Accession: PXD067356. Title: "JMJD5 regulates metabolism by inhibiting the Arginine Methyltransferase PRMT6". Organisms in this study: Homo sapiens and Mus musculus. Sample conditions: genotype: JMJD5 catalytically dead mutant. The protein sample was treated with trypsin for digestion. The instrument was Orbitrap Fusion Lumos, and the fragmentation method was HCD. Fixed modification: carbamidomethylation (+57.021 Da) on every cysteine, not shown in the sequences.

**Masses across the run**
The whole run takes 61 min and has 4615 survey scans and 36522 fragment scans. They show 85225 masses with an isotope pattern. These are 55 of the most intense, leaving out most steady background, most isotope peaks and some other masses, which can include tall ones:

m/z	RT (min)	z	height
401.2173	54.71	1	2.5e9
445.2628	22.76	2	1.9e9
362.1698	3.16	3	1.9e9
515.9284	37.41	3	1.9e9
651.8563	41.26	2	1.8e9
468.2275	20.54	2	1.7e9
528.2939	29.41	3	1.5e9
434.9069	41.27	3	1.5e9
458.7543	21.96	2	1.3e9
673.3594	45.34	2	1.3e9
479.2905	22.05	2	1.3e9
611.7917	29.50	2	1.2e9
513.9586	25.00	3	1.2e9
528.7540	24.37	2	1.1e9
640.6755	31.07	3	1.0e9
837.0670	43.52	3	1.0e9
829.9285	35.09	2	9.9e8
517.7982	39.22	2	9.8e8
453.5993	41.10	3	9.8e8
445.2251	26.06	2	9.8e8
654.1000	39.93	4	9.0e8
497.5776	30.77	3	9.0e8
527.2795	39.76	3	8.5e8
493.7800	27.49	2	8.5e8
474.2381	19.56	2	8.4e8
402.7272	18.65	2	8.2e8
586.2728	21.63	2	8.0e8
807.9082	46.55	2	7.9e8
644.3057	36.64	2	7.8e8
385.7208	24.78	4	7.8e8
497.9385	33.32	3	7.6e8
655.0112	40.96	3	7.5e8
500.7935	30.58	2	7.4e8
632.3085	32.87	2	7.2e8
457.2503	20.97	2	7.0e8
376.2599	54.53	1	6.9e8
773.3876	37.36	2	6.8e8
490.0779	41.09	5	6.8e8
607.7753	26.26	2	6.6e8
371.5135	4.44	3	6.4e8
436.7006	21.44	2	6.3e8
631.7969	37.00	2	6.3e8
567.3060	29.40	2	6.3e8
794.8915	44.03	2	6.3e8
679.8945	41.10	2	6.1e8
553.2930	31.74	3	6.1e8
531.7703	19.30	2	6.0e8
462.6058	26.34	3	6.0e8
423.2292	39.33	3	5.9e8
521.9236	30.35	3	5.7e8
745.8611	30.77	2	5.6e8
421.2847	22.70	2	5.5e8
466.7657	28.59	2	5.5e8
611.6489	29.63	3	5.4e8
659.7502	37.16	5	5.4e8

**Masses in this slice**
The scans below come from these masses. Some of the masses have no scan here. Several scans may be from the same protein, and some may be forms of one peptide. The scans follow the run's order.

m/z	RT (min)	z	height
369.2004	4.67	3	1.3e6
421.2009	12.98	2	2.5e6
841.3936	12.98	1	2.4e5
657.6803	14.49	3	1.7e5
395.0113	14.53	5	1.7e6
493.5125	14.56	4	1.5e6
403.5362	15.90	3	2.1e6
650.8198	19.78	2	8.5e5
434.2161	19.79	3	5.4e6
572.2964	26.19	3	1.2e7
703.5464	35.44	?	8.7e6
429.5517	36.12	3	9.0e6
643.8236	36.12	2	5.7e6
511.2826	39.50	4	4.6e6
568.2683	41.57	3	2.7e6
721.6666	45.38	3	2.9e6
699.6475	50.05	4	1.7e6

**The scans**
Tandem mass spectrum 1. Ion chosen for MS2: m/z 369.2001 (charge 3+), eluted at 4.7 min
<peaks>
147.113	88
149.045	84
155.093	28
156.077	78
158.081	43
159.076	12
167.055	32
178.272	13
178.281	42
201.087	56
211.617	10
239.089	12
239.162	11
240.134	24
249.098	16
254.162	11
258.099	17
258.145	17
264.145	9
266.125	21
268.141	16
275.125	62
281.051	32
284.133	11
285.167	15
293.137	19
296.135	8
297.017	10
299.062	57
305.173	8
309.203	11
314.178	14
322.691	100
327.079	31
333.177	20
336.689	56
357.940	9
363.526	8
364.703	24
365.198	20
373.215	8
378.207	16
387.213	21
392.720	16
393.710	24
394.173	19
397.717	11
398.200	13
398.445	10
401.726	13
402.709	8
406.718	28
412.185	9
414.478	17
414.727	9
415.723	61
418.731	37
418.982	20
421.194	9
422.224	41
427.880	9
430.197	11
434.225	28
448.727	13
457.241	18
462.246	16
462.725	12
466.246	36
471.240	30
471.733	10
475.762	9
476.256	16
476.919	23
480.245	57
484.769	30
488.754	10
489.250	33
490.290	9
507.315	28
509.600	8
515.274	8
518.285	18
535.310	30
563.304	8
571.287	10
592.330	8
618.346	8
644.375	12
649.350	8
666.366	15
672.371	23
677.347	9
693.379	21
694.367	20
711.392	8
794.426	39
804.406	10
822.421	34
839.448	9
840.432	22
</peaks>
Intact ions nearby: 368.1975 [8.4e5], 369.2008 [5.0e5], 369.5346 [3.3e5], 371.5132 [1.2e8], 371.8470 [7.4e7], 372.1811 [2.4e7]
Sequences that fit:
#1 HQRIHTGEK, probability 0.65
#2 HQRLHTGEK, probability 0.20
#3 HQRIHSAEK, probability 0.10
From: Zinc finger protein 655 (ZNF655, Q8N720) (or a close relative)
Fragment matches, taking the likeliest candidate:
- 147.113: y1
- 211.617: b3++
- 249.098: b2-NH3
- 258.145: y2-H2O
- 266.125: b2
- 296.135: int(HTG)
- 333.177: y3
- 336.689: b5++
- 363.526: parent-NH3+++
- 378.207: b6-H2O++
- 387.213: b6++
- 406.718: b7-H2O++
- 415.723: b7++
- 422.224: b3
- 434.225: y4
- 471.240: b8-H2O++
- 471.733: b8-NH3++
- 475.762: y8-H2O++
- 476.256: y8-NH3++
- 480.245: b8++
- 484.769: y8++
- 507.315: a4
- 518.285: b4-NH3
- 535.310: b4
- 571.287: y5
- 644.375: a5
- 672.371: b5

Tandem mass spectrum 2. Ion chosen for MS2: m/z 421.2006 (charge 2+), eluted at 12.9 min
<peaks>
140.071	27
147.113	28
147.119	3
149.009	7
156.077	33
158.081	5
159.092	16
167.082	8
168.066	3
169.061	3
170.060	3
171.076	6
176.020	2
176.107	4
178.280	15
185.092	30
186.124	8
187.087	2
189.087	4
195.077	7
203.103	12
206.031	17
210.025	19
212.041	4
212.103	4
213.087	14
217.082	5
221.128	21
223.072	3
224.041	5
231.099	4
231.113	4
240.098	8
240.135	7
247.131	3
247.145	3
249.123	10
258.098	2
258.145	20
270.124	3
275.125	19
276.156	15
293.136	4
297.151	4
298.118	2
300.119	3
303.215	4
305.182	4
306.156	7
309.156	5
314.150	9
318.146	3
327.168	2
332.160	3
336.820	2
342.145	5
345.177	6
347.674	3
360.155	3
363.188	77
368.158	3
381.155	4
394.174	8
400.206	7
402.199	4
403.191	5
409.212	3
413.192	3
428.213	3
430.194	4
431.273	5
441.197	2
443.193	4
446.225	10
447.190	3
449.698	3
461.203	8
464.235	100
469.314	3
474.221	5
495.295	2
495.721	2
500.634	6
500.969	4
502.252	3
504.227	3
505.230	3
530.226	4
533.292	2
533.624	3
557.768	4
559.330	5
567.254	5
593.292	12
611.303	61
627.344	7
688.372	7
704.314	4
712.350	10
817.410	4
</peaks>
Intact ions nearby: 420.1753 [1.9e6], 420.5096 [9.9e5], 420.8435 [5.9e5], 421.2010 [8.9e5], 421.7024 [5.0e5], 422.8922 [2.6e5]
Sequences that fit:
#1 ETFTSEK, probability 0.99
From: Zinc finger protein 655 (ZNF655, Q8N720)
Fragment matches:
- 147.113: y1
- 171.076: int(TS-H2O)
- 189.087: int(TS)
- 203.103: a2
- 213.087: b2-H2O
- 217.082: int(SE)
- 221.128: int(TF-CO)
- 231.099: b2
- 231.113: int(TF-H2O)
- 249.123: int(TF)
- 258.145: y2-H2O
- 276.156: y2
- 297.151: y5-H2O++
- 306.156: y5++
- 345.177: y3-H2O
- 347.674: y6-H2O++
- 360.155: b3-H2O
- 363.188: y3
- 446.225: y4-H2O
- 461.203: b4-H2O
- 464.235: y4
- 593.292: y5-H2O
- 611.303: y5
- 712.350: y6

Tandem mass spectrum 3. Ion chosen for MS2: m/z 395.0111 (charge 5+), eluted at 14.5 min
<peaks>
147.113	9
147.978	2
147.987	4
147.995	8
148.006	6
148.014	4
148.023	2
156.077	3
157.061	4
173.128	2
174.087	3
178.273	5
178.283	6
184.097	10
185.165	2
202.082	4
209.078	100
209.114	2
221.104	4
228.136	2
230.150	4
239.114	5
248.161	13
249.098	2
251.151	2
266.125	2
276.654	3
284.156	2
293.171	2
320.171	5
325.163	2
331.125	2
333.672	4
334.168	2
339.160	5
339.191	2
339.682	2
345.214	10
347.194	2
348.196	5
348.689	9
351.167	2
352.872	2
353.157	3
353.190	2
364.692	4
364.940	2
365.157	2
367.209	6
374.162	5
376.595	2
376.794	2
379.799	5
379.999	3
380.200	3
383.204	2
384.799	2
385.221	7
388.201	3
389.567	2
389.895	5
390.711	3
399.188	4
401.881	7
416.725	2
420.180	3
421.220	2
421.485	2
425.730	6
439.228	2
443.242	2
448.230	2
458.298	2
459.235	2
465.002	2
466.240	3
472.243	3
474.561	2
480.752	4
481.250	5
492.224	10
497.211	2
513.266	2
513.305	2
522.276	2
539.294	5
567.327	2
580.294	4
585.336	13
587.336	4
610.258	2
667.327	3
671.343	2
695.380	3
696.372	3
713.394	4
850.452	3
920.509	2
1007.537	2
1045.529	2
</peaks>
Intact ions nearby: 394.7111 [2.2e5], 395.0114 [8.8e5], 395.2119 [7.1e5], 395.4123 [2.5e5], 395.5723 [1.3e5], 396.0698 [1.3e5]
Sequences that fit:
#1 NSSQRAHLVQHQSIHTK, probability 0.99
From: Zinc finger protein 655 (ZNF655, Q8N720)
Fragment matches:
- 147.113: y1
- 174.087: a2
- 202.082: b2
- 230.150: y2-H2O
- 248.161: y2
- 284.156: y7+++
- 293.171: y5++
- 348.196: y6-H2O++
- 348.689: y6-NH3++
- 353.157: int(HQS)
- 367.209: y3-H2O
- 385.221: y3
- 416.725: y7-H2O++
- 425.730: y7++
- 439.228: int(SIHT)
- 443.242: y11+++
- 466.240: int(HQSI)
- 480.752: y8-H2O++
- 481.250: y8-NH3++
- 539.294: y9++
- 567.327: y5-H2O
- 585.336: y5
- 695.380: y6-H2O
- 696.372: y6-NH3
- 713.394: y6
- 850.452: y7

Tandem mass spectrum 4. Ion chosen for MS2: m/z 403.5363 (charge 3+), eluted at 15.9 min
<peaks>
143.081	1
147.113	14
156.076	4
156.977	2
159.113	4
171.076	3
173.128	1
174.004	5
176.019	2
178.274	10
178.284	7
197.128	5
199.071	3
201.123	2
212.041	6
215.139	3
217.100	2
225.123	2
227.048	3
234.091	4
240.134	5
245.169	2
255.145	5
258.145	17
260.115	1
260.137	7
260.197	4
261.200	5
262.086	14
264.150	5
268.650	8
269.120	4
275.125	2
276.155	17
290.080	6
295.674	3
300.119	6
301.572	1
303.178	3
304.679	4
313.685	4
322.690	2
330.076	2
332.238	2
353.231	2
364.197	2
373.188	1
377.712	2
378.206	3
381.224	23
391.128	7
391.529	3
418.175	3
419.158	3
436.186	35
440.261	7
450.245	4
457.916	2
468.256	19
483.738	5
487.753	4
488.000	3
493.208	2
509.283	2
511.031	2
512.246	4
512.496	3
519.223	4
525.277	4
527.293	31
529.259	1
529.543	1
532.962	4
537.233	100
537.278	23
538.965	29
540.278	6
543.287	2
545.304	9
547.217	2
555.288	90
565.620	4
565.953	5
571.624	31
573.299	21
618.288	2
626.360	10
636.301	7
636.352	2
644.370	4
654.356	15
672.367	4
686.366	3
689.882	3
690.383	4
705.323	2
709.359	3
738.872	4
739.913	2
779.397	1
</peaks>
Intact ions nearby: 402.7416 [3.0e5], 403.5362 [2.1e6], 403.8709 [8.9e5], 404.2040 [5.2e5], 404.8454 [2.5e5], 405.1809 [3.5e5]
Sequences that fit:
#1 ELRSSVTCEK, probability 0.99
From: AF4/FMR2 family member 3 (AFF3, P51826)
Fragment matches:
- 147.113: y1
- 173.128: int(VT-CO)
- 201.123: int(VT)
- 215.139: a2
- 225.123: b2-H2O
- 234.091: int(TC-CO)
- 258.145: y2-H2O
- 260.115: y4-H2O++
- 262.086: int(TC)
- 269.120: y4++
- 276.155: y2
- 290.080: int(CE)
- 378.206: b7-H2O++
- 381.224: b3-H2O
- 391.128: int(TCE)
- 418.175: y3-H2O
- 419.158: y3-NH3
- 436.186: y3
- 468.256: b4-H2O
- 483.738: y8++
- 519.223: y4-H2O
- 537.233: y4
- 540.278: y9++
- 545.304: a5
- 555.288: b5-H2O
- 573.299: b5
- 618.288: y5-H2O
- 636.301: y5
- 644.370: a6
- 654.356: b6-H2O
- 672.367: b6
- 705.323: y6-H2O

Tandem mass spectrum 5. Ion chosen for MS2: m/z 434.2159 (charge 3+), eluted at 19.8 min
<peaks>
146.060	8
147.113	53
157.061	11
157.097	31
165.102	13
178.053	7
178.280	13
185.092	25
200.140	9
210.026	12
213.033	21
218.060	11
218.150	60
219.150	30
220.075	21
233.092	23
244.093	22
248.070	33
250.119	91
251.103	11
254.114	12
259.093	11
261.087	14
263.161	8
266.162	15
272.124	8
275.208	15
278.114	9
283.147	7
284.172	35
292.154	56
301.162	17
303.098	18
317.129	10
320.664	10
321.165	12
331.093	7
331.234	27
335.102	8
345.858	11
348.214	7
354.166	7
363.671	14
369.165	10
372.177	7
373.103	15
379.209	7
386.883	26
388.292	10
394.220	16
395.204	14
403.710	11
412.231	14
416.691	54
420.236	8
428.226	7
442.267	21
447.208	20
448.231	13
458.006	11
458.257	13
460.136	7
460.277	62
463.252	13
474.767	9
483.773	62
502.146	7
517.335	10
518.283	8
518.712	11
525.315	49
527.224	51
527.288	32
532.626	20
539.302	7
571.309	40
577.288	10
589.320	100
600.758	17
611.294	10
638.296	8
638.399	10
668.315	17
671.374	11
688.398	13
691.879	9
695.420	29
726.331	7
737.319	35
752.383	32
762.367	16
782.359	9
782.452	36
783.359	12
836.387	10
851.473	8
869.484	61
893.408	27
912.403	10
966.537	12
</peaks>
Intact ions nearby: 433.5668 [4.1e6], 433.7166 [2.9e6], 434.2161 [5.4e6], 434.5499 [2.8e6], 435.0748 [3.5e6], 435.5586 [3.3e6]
Sequences that fit:
#1 SCSPSSGIIQHK, probability 0.99
From: Zinc finger protein 655 (ZNF655, Q8N720)
Fragment matches:
- 147.113: y1
- 220.075: a2
- 248.070: b2
- 254.114: int(SPS-H2O)
- 263.161: y4++
- 266.162: y2-H2O
- 272.124: int(SPS)
- 284.172: y2
- 335.102: b3
- 348.214: y6++
- 379.209: int(IQH)
- 394.220: y3-H2O
- 395.204: y3-NH3
- 412.231: y3
- 474.767: y9-H2O++
- 483.773: y9++
- 518.283: y10-H2O++
- 525.315: y4
- 527.288: y10++
- 638.399: y5
- 695.420: y6
- 782.452: y7
- 851.473: y8-H2O
- 869.484: y8
- 966.537: y9
Further peaks fit a co-eluting peptide: GSRFYGNELKK (3+, m/z 433.57): y2 275.208, b3 301.162, y3 388.292, b4 448.231, y4 517.335, b5 611.294, b6 668.315, y6 688.398, b7 782.359

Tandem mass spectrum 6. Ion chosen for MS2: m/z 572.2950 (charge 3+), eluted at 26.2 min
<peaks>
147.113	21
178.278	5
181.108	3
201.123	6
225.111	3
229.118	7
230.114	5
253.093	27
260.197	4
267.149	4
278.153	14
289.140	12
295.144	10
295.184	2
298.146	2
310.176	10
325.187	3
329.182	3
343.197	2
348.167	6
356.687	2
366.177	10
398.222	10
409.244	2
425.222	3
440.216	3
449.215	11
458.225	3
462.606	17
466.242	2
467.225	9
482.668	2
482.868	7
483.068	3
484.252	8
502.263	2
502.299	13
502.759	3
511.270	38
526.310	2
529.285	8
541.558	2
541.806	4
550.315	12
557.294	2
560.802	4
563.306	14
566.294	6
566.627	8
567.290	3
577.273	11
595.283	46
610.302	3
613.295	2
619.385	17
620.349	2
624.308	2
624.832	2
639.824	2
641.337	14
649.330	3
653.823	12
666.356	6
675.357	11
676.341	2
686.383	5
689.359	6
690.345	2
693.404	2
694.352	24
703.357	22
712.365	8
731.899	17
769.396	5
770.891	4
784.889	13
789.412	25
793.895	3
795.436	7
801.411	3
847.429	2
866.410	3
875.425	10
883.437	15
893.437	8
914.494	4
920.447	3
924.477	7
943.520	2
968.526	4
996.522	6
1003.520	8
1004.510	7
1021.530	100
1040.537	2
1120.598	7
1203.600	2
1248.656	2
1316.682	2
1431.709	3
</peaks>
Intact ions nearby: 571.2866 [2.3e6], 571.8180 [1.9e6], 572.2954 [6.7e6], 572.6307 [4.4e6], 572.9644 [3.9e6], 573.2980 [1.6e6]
Sequences that fit:
#1 HDITQVPETREVYK, probability 0.99
From: Zinc finger protein 655 (ZNF655, Q8N720)
Fragment matches:
- 147.113: y1
- 201.123: int(DI-CO)
- 225.111: b4-H2O++
- 229.118: int(DI)
- 230.114: int(TQ)
- 253.093: b2
- 289.140: b5-H2O++
- 298.146: b5++
- 310.176: y2
- 325.187: int(QVP)
- 329.182: int(TQV)
- 343.197: int(ITQ)
- 348.167: b3-H2O
- 366.177: b3
- 398.222: y6++
- 409.244: y3
- 449.215: b4-H2O
- 458.225: int(DITQ)
- 467.225: b4
- 484.252: int(PETR)
- 502.263: y8-H2O++
- 502.759: y8-NH3++
- 511.270: y8++
- 560.802: y9++
- 566.294: parent-H2O+++
- 566.627: parent-NH3+++
- 567.290: a5
- 577.273: b5-H2O
- 595.283: b5
- 613.295: int(PETRE)
- 624.832: y10++
- 653.823: b11++
- 666.356: y11-H2O++
- 675.357: y11++
- 676.341: b6-H2O
- 694.352: b6
- 703.357: b12++
- 712.365: int(PETREV)
- 731.899: y12++
- 784.889: b13++
- 789.412: y13++
- 795.436: y6
- 920.447: b8
- 924.477: y7
- 1003.520: y8-H2O
- 1004.510: y8-NH3
- 1021.530: y8
- 1120.598: y9
- 1248.656: y10

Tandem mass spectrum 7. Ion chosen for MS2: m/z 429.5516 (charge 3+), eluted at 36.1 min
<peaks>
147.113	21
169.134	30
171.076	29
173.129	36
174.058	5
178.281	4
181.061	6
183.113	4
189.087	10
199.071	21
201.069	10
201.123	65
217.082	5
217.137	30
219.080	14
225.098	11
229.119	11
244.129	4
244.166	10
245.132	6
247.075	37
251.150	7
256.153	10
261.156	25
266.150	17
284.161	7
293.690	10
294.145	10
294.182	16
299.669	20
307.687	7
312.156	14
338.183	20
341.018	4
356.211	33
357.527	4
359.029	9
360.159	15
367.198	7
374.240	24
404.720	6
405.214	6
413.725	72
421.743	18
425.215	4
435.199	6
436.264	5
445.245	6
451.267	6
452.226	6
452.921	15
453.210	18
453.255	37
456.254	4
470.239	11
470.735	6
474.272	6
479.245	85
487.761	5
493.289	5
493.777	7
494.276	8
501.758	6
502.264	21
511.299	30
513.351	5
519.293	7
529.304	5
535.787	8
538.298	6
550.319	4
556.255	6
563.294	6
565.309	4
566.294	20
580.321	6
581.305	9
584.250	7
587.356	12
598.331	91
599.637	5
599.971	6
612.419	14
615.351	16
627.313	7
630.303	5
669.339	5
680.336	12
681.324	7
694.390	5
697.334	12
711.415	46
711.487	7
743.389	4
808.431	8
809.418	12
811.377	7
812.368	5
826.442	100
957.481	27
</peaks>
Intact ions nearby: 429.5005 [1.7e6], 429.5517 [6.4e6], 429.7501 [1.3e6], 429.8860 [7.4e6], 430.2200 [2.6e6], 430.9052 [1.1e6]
Sequences that fit:
#1 ESLMDLSHLNK, probability 0.99
From: Zinc finger protein 655 (ZNF655, Q8N720)
Fragment matches:
- 147.113: y1
- 173.129: int(SL-CO)
- 183.113: int(SL-H2O)
- 189.087: a2
- 199.071: b2-H2O
- 201.123: int(SL)
- 217.082: b2
- 217.137: int(LM-CO)
- 219.080: int(MD-CO)
- 225.098: int(SH)
- 229.119: int(DL)
- 244.129: y2-NH3
- 245.132: int(LM)
- 247.075: int(MD)
- 251.150: int(HL)
- 256.153: y4++
- 261.156: y2
- 299.669: y5++
- 312.156: b3-H2O
- 338.183: int(LSH)
- 356.211: y6++
- 357.527: y9+++
- 360.159: int(LMD)
- 374.240: y3
- 404.720: y7-H2O++
- 405.214: y7-NH3++
- 413.725: y7++
- 451.267: int(LSHL)
- 452.226: int(SHLN)
- 453.210: int(DLSH)
- 470.239: y8-H2O++
- 470.735: y8-NH3++
- 479.245: y8++
- 493.289: y4-H2O
- 494.276: y4-NH3
- 511.299: y4
- 535.787: y9++
- 580.321: y5-H2O
- 581.305: y5-NH3
- 598.331: y5
- 694.390: y6-NH3
- 711.415: y6
- 808.431: y7-H2O
- 809.418: y7-NH3
- 826.442: y7
- 957.481: y8

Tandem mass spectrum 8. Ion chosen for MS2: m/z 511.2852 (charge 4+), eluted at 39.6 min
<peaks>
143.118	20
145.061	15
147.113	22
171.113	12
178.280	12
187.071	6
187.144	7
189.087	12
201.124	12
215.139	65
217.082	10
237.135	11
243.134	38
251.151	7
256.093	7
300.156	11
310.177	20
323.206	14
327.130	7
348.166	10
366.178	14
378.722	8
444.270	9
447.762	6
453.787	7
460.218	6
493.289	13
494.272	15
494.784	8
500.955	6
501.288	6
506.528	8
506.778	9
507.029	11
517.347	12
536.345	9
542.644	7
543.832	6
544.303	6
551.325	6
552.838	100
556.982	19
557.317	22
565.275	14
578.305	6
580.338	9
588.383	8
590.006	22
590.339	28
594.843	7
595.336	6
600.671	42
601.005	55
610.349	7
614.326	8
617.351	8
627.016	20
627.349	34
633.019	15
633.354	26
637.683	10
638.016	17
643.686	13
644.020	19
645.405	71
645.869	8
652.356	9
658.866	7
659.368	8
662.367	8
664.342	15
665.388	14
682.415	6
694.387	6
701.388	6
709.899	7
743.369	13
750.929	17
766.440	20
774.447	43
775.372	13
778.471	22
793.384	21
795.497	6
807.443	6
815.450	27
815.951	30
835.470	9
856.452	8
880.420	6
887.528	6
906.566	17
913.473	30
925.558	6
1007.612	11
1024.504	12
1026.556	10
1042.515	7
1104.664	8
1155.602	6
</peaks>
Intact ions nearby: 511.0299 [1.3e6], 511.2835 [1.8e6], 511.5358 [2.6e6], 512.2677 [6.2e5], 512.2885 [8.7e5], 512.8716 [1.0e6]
Sequences that fit:
#1 LEGLELRTQDLEGALRTK, probability 0.99
From: Leucine zipper putative tumor suppressor 1 (LZTS1, Q9Y250)
Fragment matches:
- 147.113: y1
- 215.139: a2
- 243.134: b2
- 300.156: b3
- 323.206: y6++
- 378.722: y7-H2O++
- 444.270: y8++
- 500.955: y13+++
- 501.288: y13+++ M+1
- 507.029: parent-NH3++++
- 517.347: y4
- 578.305: b10++
- 588.383: y5
- 600.671: y16+++
- 601.005: y16+++ M+1
- 643.686: y17+++
- 644.020: y17+++ M+1
- 645.405: y6
- 694.387: y12++
- 750.929: y13++
- 774.447: y7
- 815.450: y14++
- 815.951: y14++ M+1
- 887.528: y8
- 1155.602: b10

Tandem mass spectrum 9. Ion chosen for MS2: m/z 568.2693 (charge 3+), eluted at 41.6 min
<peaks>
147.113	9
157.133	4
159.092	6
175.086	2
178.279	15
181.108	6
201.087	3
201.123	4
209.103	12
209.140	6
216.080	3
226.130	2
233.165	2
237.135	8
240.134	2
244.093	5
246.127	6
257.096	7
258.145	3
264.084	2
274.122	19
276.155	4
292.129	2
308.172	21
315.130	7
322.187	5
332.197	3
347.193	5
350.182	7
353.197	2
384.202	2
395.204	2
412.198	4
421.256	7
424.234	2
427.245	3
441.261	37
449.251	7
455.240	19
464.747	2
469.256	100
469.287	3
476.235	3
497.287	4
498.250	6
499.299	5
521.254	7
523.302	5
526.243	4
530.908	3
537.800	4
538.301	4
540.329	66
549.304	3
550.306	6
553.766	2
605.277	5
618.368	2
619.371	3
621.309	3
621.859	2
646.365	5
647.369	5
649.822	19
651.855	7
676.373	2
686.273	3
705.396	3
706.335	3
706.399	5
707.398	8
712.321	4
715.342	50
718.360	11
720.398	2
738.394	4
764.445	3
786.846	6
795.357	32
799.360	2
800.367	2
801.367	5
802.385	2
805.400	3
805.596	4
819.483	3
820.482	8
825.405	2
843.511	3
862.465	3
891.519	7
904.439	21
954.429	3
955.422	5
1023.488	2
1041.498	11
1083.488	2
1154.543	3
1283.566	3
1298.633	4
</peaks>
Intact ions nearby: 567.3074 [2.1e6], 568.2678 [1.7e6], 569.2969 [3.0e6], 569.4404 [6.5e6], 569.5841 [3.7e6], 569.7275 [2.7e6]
Sequences that fit:
#1 LCMGSLHWLEEAEK, probability 0.99
From: Tetratricopeptide repeat protein 7B (TTC7B, Q86TV6)
Fragment matches:
- 147.113: y1
- 159.092: imm W
- 246.127: a2
- 258.145: y2-H2O
- 274.122: b2
- 276.155: y2
- 347.193: y3
- 395.204: int(GSLH)
- 476.235: y4
- 521.254: y8++
- 605.277: y5
- 621.309: y10++
- 649.822: y11++
- 706.335: y12-H2O++
- 715.342: y12++
- 718.360: y6
- 786.846: y13-NH3++
- 795.357: y13++
- 799.360: b7
- 904.439: y7
- 1023.488: y8-H2O
- 1041.498: y8
- 1298.633: y11

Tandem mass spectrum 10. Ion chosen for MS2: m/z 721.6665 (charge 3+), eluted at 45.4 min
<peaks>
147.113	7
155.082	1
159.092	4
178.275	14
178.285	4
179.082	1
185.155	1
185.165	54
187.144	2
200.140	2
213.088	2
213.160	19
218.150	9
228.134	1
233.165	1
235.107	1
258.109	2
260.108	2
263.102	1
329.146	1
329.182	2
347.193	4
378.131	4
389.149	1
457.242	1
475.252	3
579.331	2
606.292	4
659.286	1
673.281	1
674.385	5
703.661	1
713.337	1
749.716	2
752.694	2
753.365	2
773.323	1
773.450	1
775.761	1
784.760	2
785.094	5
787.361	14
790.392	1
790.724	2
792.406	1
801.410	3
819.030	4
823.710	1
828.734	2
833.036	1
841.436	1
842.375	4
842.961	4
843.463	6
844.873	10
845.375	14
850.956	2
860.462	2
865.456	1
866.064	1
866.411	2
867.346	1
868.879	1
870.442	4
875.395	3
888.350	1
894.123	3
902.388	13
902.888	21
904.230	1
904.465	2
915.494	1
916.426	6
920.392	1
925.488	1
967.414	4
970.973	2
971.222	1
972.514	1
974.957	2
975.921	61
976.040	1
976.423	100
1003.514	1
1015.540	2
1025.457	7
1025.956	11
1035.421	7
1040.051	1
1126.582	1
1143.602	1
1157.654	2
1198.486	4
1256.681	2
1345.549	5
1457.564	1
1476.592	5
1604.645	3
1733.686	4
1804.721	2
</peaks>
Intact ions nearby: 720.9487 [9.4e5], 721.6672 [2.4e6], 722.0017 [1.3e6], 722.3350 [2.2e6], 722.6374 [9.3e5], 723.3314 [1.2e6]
Sequences that fit:
#1 LVFDDMPRSADYFMQEAK, probability 0.99
From: AF4/FMR2 family member 3 (AFF3, P51826)
Fragment matches:
- 147.113: y1
- 185.165: a2
- 200.140: y2-H2O
- 213.160: b2
- 218.150: y2
- 235.107: int(FD-CO)
- 258.109: int(QE)
- 260.108: int(MQ)
- 263.102: int(FD)
- 329.146: int(QEA)
- 329.182: y3-H2O
- 347.193: y3
- 378.131: int(FDD)
- 389.149: int(MQE)
- 457.242: b4-H2O
- 475.252: b4
- 606.292: y5
- 753.365: y6
- 787.361: y13++
- 844.873: b14++
- 845.375: b14++ M+1
- 902.388: y15++
- 902.888: y15++ M+1
- 916.426: y7
- 967.414: y16-NH3++
- 975.921: y16++
- 976.423: y16++ M+1
- 1025.457: y17++
- 1025.956: y17++ M+1

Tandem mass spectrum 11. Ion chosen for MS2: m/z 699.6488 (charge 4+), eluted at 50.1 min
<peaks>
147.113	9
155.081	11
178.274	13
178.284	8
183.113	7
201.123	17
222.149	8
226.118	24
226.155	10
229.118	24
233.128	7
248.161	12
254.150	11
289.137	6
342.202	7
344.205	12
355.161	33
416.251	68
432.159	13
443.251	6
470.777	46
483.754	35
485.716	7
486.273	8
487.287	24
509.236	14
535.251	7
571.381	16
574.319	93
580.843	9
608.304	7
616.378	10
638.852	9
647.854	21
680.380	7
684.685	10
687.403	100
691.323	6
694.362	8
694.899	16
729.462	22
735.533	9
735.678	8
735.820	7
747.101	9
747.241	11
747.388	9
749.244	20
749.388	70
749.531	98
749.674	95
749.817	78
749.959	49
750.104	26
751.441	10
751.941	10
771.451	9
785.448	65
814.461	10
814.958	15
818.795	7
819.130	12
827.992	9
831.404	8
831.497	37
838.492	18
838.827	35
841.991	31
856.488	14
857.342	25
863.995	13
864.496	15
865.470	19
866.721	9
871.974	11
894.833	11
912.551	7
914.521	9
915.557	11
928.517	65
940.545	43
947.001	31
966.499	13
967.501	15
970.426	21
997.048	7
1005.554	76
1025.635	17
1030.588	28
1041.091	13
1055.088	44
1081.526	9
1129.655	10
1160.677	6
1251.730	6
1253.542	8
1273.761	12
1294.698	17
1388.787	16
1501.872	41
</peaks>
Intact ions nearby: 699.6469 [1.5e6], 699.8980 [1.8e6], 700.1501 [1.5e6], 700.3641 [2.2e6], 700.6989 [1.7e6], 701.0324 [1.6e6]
Sequences that fit:
#1 IDLTLLSRIPEHLPQEPGVLSAPATK, probability 0.99
From: AF4/FMR2 family member 3 (AFF3, P51826)
Fragment matches:
- 147.113: y1
- 201.123: a2
- 229.118: b2
- 248.161: y2
- 254.150: int(PGV)
- 342.202: b3
- 344.205: y7++
- 355.161: int(PQE)
- 416.251: y4
- 443.251: b4
- 470.777: y10++
- 487.287: y5
- 509.236: int(PQEPG)
- 574.319: y6
- 608.304: int(PQEPGV)
- 638.852: y13-H2O++
- 647.854: y13++
- 687.403: y7
- 694.899: b12++
- 751.441: b13++
- 751.941: b13++ M+1
- 818.795: y23+++
- 819.130: y23+++ M+1
- 856.488: y24+++
- 863.995: b15++
- 864.496: b15++ M+1
- 894.833: y25+++
- 912.551: b8
- 928.517: b16++
- 940.545: y10
- 997.048: b18-NH3++
- 1005.554: b18++
- 1025.635: b9
- 1055.088: b19++
- 1251.730: b11
- 1294.698: y13
- 1388.787: b12
- 1501.872: b13

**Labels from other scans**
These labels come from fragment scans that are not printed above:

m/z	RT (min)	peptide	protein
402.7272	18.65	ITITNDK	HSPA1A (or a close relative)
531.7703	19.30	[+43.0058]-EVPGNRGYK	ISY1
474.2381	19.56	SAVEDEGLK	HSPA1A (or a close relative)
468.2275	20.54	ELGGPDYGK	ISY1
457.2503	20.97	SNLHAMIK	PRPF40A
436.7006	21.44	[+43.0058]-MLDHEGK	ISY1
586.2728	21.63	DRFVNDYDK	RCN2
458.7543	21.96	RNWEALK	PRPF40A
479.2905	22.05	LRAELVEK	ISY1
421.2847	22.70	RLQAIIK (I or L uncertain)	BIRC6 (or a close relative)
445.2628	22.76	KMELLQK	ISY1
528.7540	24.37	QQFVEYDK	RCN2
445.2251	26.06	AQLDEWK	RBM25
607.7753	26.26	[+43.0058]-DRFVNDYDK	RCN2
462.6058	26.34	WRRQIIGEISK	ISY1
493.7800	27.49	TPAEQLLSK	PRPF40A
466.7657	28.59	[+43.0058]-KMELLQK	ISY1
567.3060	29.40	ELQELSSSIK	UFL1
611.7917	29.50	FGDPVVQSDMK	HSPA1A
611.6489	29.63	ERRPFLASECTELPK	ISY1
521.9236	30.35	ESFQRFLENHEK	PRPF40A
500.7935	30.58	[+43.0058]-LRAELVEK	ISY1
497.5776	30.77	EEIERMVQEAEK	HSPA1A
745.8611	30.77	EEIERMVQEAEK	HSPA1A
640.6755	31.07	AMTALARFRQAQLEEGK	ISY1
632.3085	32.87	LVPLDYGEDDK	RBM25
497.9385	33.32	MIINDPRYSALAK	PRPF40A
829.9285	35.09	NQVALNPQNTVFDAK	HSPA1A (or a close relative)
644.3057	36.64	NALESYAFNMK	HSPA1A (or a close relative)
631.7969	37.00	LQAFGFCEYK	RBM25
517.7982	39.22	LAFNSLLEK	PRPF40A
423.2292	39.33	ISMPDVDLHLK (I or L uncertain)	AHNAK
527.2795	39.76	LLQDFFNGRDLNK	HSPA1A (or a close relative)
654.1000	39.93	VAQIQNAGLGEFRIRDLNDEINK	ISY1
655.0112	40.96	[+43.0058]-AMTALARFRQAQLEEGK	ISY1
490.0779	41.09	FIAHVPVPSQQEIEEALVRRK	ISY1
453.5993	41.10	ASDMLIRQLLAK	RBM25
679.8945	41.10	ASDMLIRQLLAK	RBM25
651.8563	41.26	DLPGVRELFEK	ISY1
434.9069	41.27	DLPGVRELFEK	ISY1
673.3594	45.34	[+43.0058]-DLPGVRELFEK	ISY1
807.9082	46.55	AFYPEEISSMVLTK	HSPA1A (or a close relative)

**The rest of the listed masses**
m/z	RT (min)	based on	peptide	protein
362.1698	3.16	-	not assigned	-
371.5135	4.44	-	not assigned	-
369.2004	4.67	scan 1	HQRIHTGEK (I or L uncertain)	ZNF655 (or a close relative)
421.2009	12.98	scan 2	ETFTSEK	ZNF655
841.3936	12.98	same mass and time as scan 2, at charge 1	ETFTSEK	ZNF655
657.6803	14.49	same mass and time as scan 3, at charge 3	NSSQRAHLVQHQSIHTK	ZNF655
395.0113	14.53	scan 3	NSSQRAHLVQHQSIHTK	ZNF655
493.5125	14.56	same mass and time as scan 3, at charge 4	NSSQRAHLVQHQSIHTK	ZNF655
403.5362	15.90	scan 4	ELRSSVTCEK	AFF3
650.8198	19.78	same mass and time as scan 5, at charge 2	SCSPSSGIIQHK	ZNF655
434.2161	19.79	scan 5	SCSPSSGIIQHK	ZNF655
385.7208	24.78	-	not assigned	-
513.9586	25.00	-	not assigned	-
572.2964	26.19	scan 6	HDITQVPETREVYK	ZNF655
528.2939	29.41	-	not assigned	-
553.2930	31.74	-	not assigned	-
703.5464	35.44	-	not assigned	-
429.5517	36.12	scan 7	ESLMDLSHLNK	ZNF655
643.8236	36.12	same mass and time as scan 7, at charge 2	ESLMDLSHLNK	ZNF655
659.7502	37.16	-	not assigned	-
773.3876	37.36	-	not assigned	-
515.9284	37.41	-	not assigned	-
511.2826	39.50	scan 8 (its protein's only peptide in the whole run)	LEGLELRTQDLEGALRTK	LZTS1 (rests on one peptide)
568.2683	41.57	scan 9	LCMGSLHWLEEAEK	TTC7B
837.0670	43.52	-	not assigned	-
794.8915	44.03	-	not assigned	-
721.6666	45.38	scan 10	LVFDDMPRSADYFMQEAK	AFF3
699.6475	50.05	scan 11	IDLTLLSRIPEHLPQEPGVLSAPATK	AFF3
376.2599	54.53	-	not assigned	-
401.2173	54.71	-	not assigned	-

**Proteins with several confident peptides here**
- Scans 1, 2, 3, 5, 6 and 7: 6 peptides of Zinc finger protein 655 (ZNF655, Q8N720). These scans cover residues 78-91, 121-127, 191-201, 283-294, 398-406 and 472-488 of its 491 residues. 1 of the peptides could also come from a close relative.
- Scans 4, 10 and 11: 3 peptides of AF4/FMR2 family member 3 (AFF3, P51826). These scans cover residues 640-649, 770-795 and 968-985 of its 1226 residues.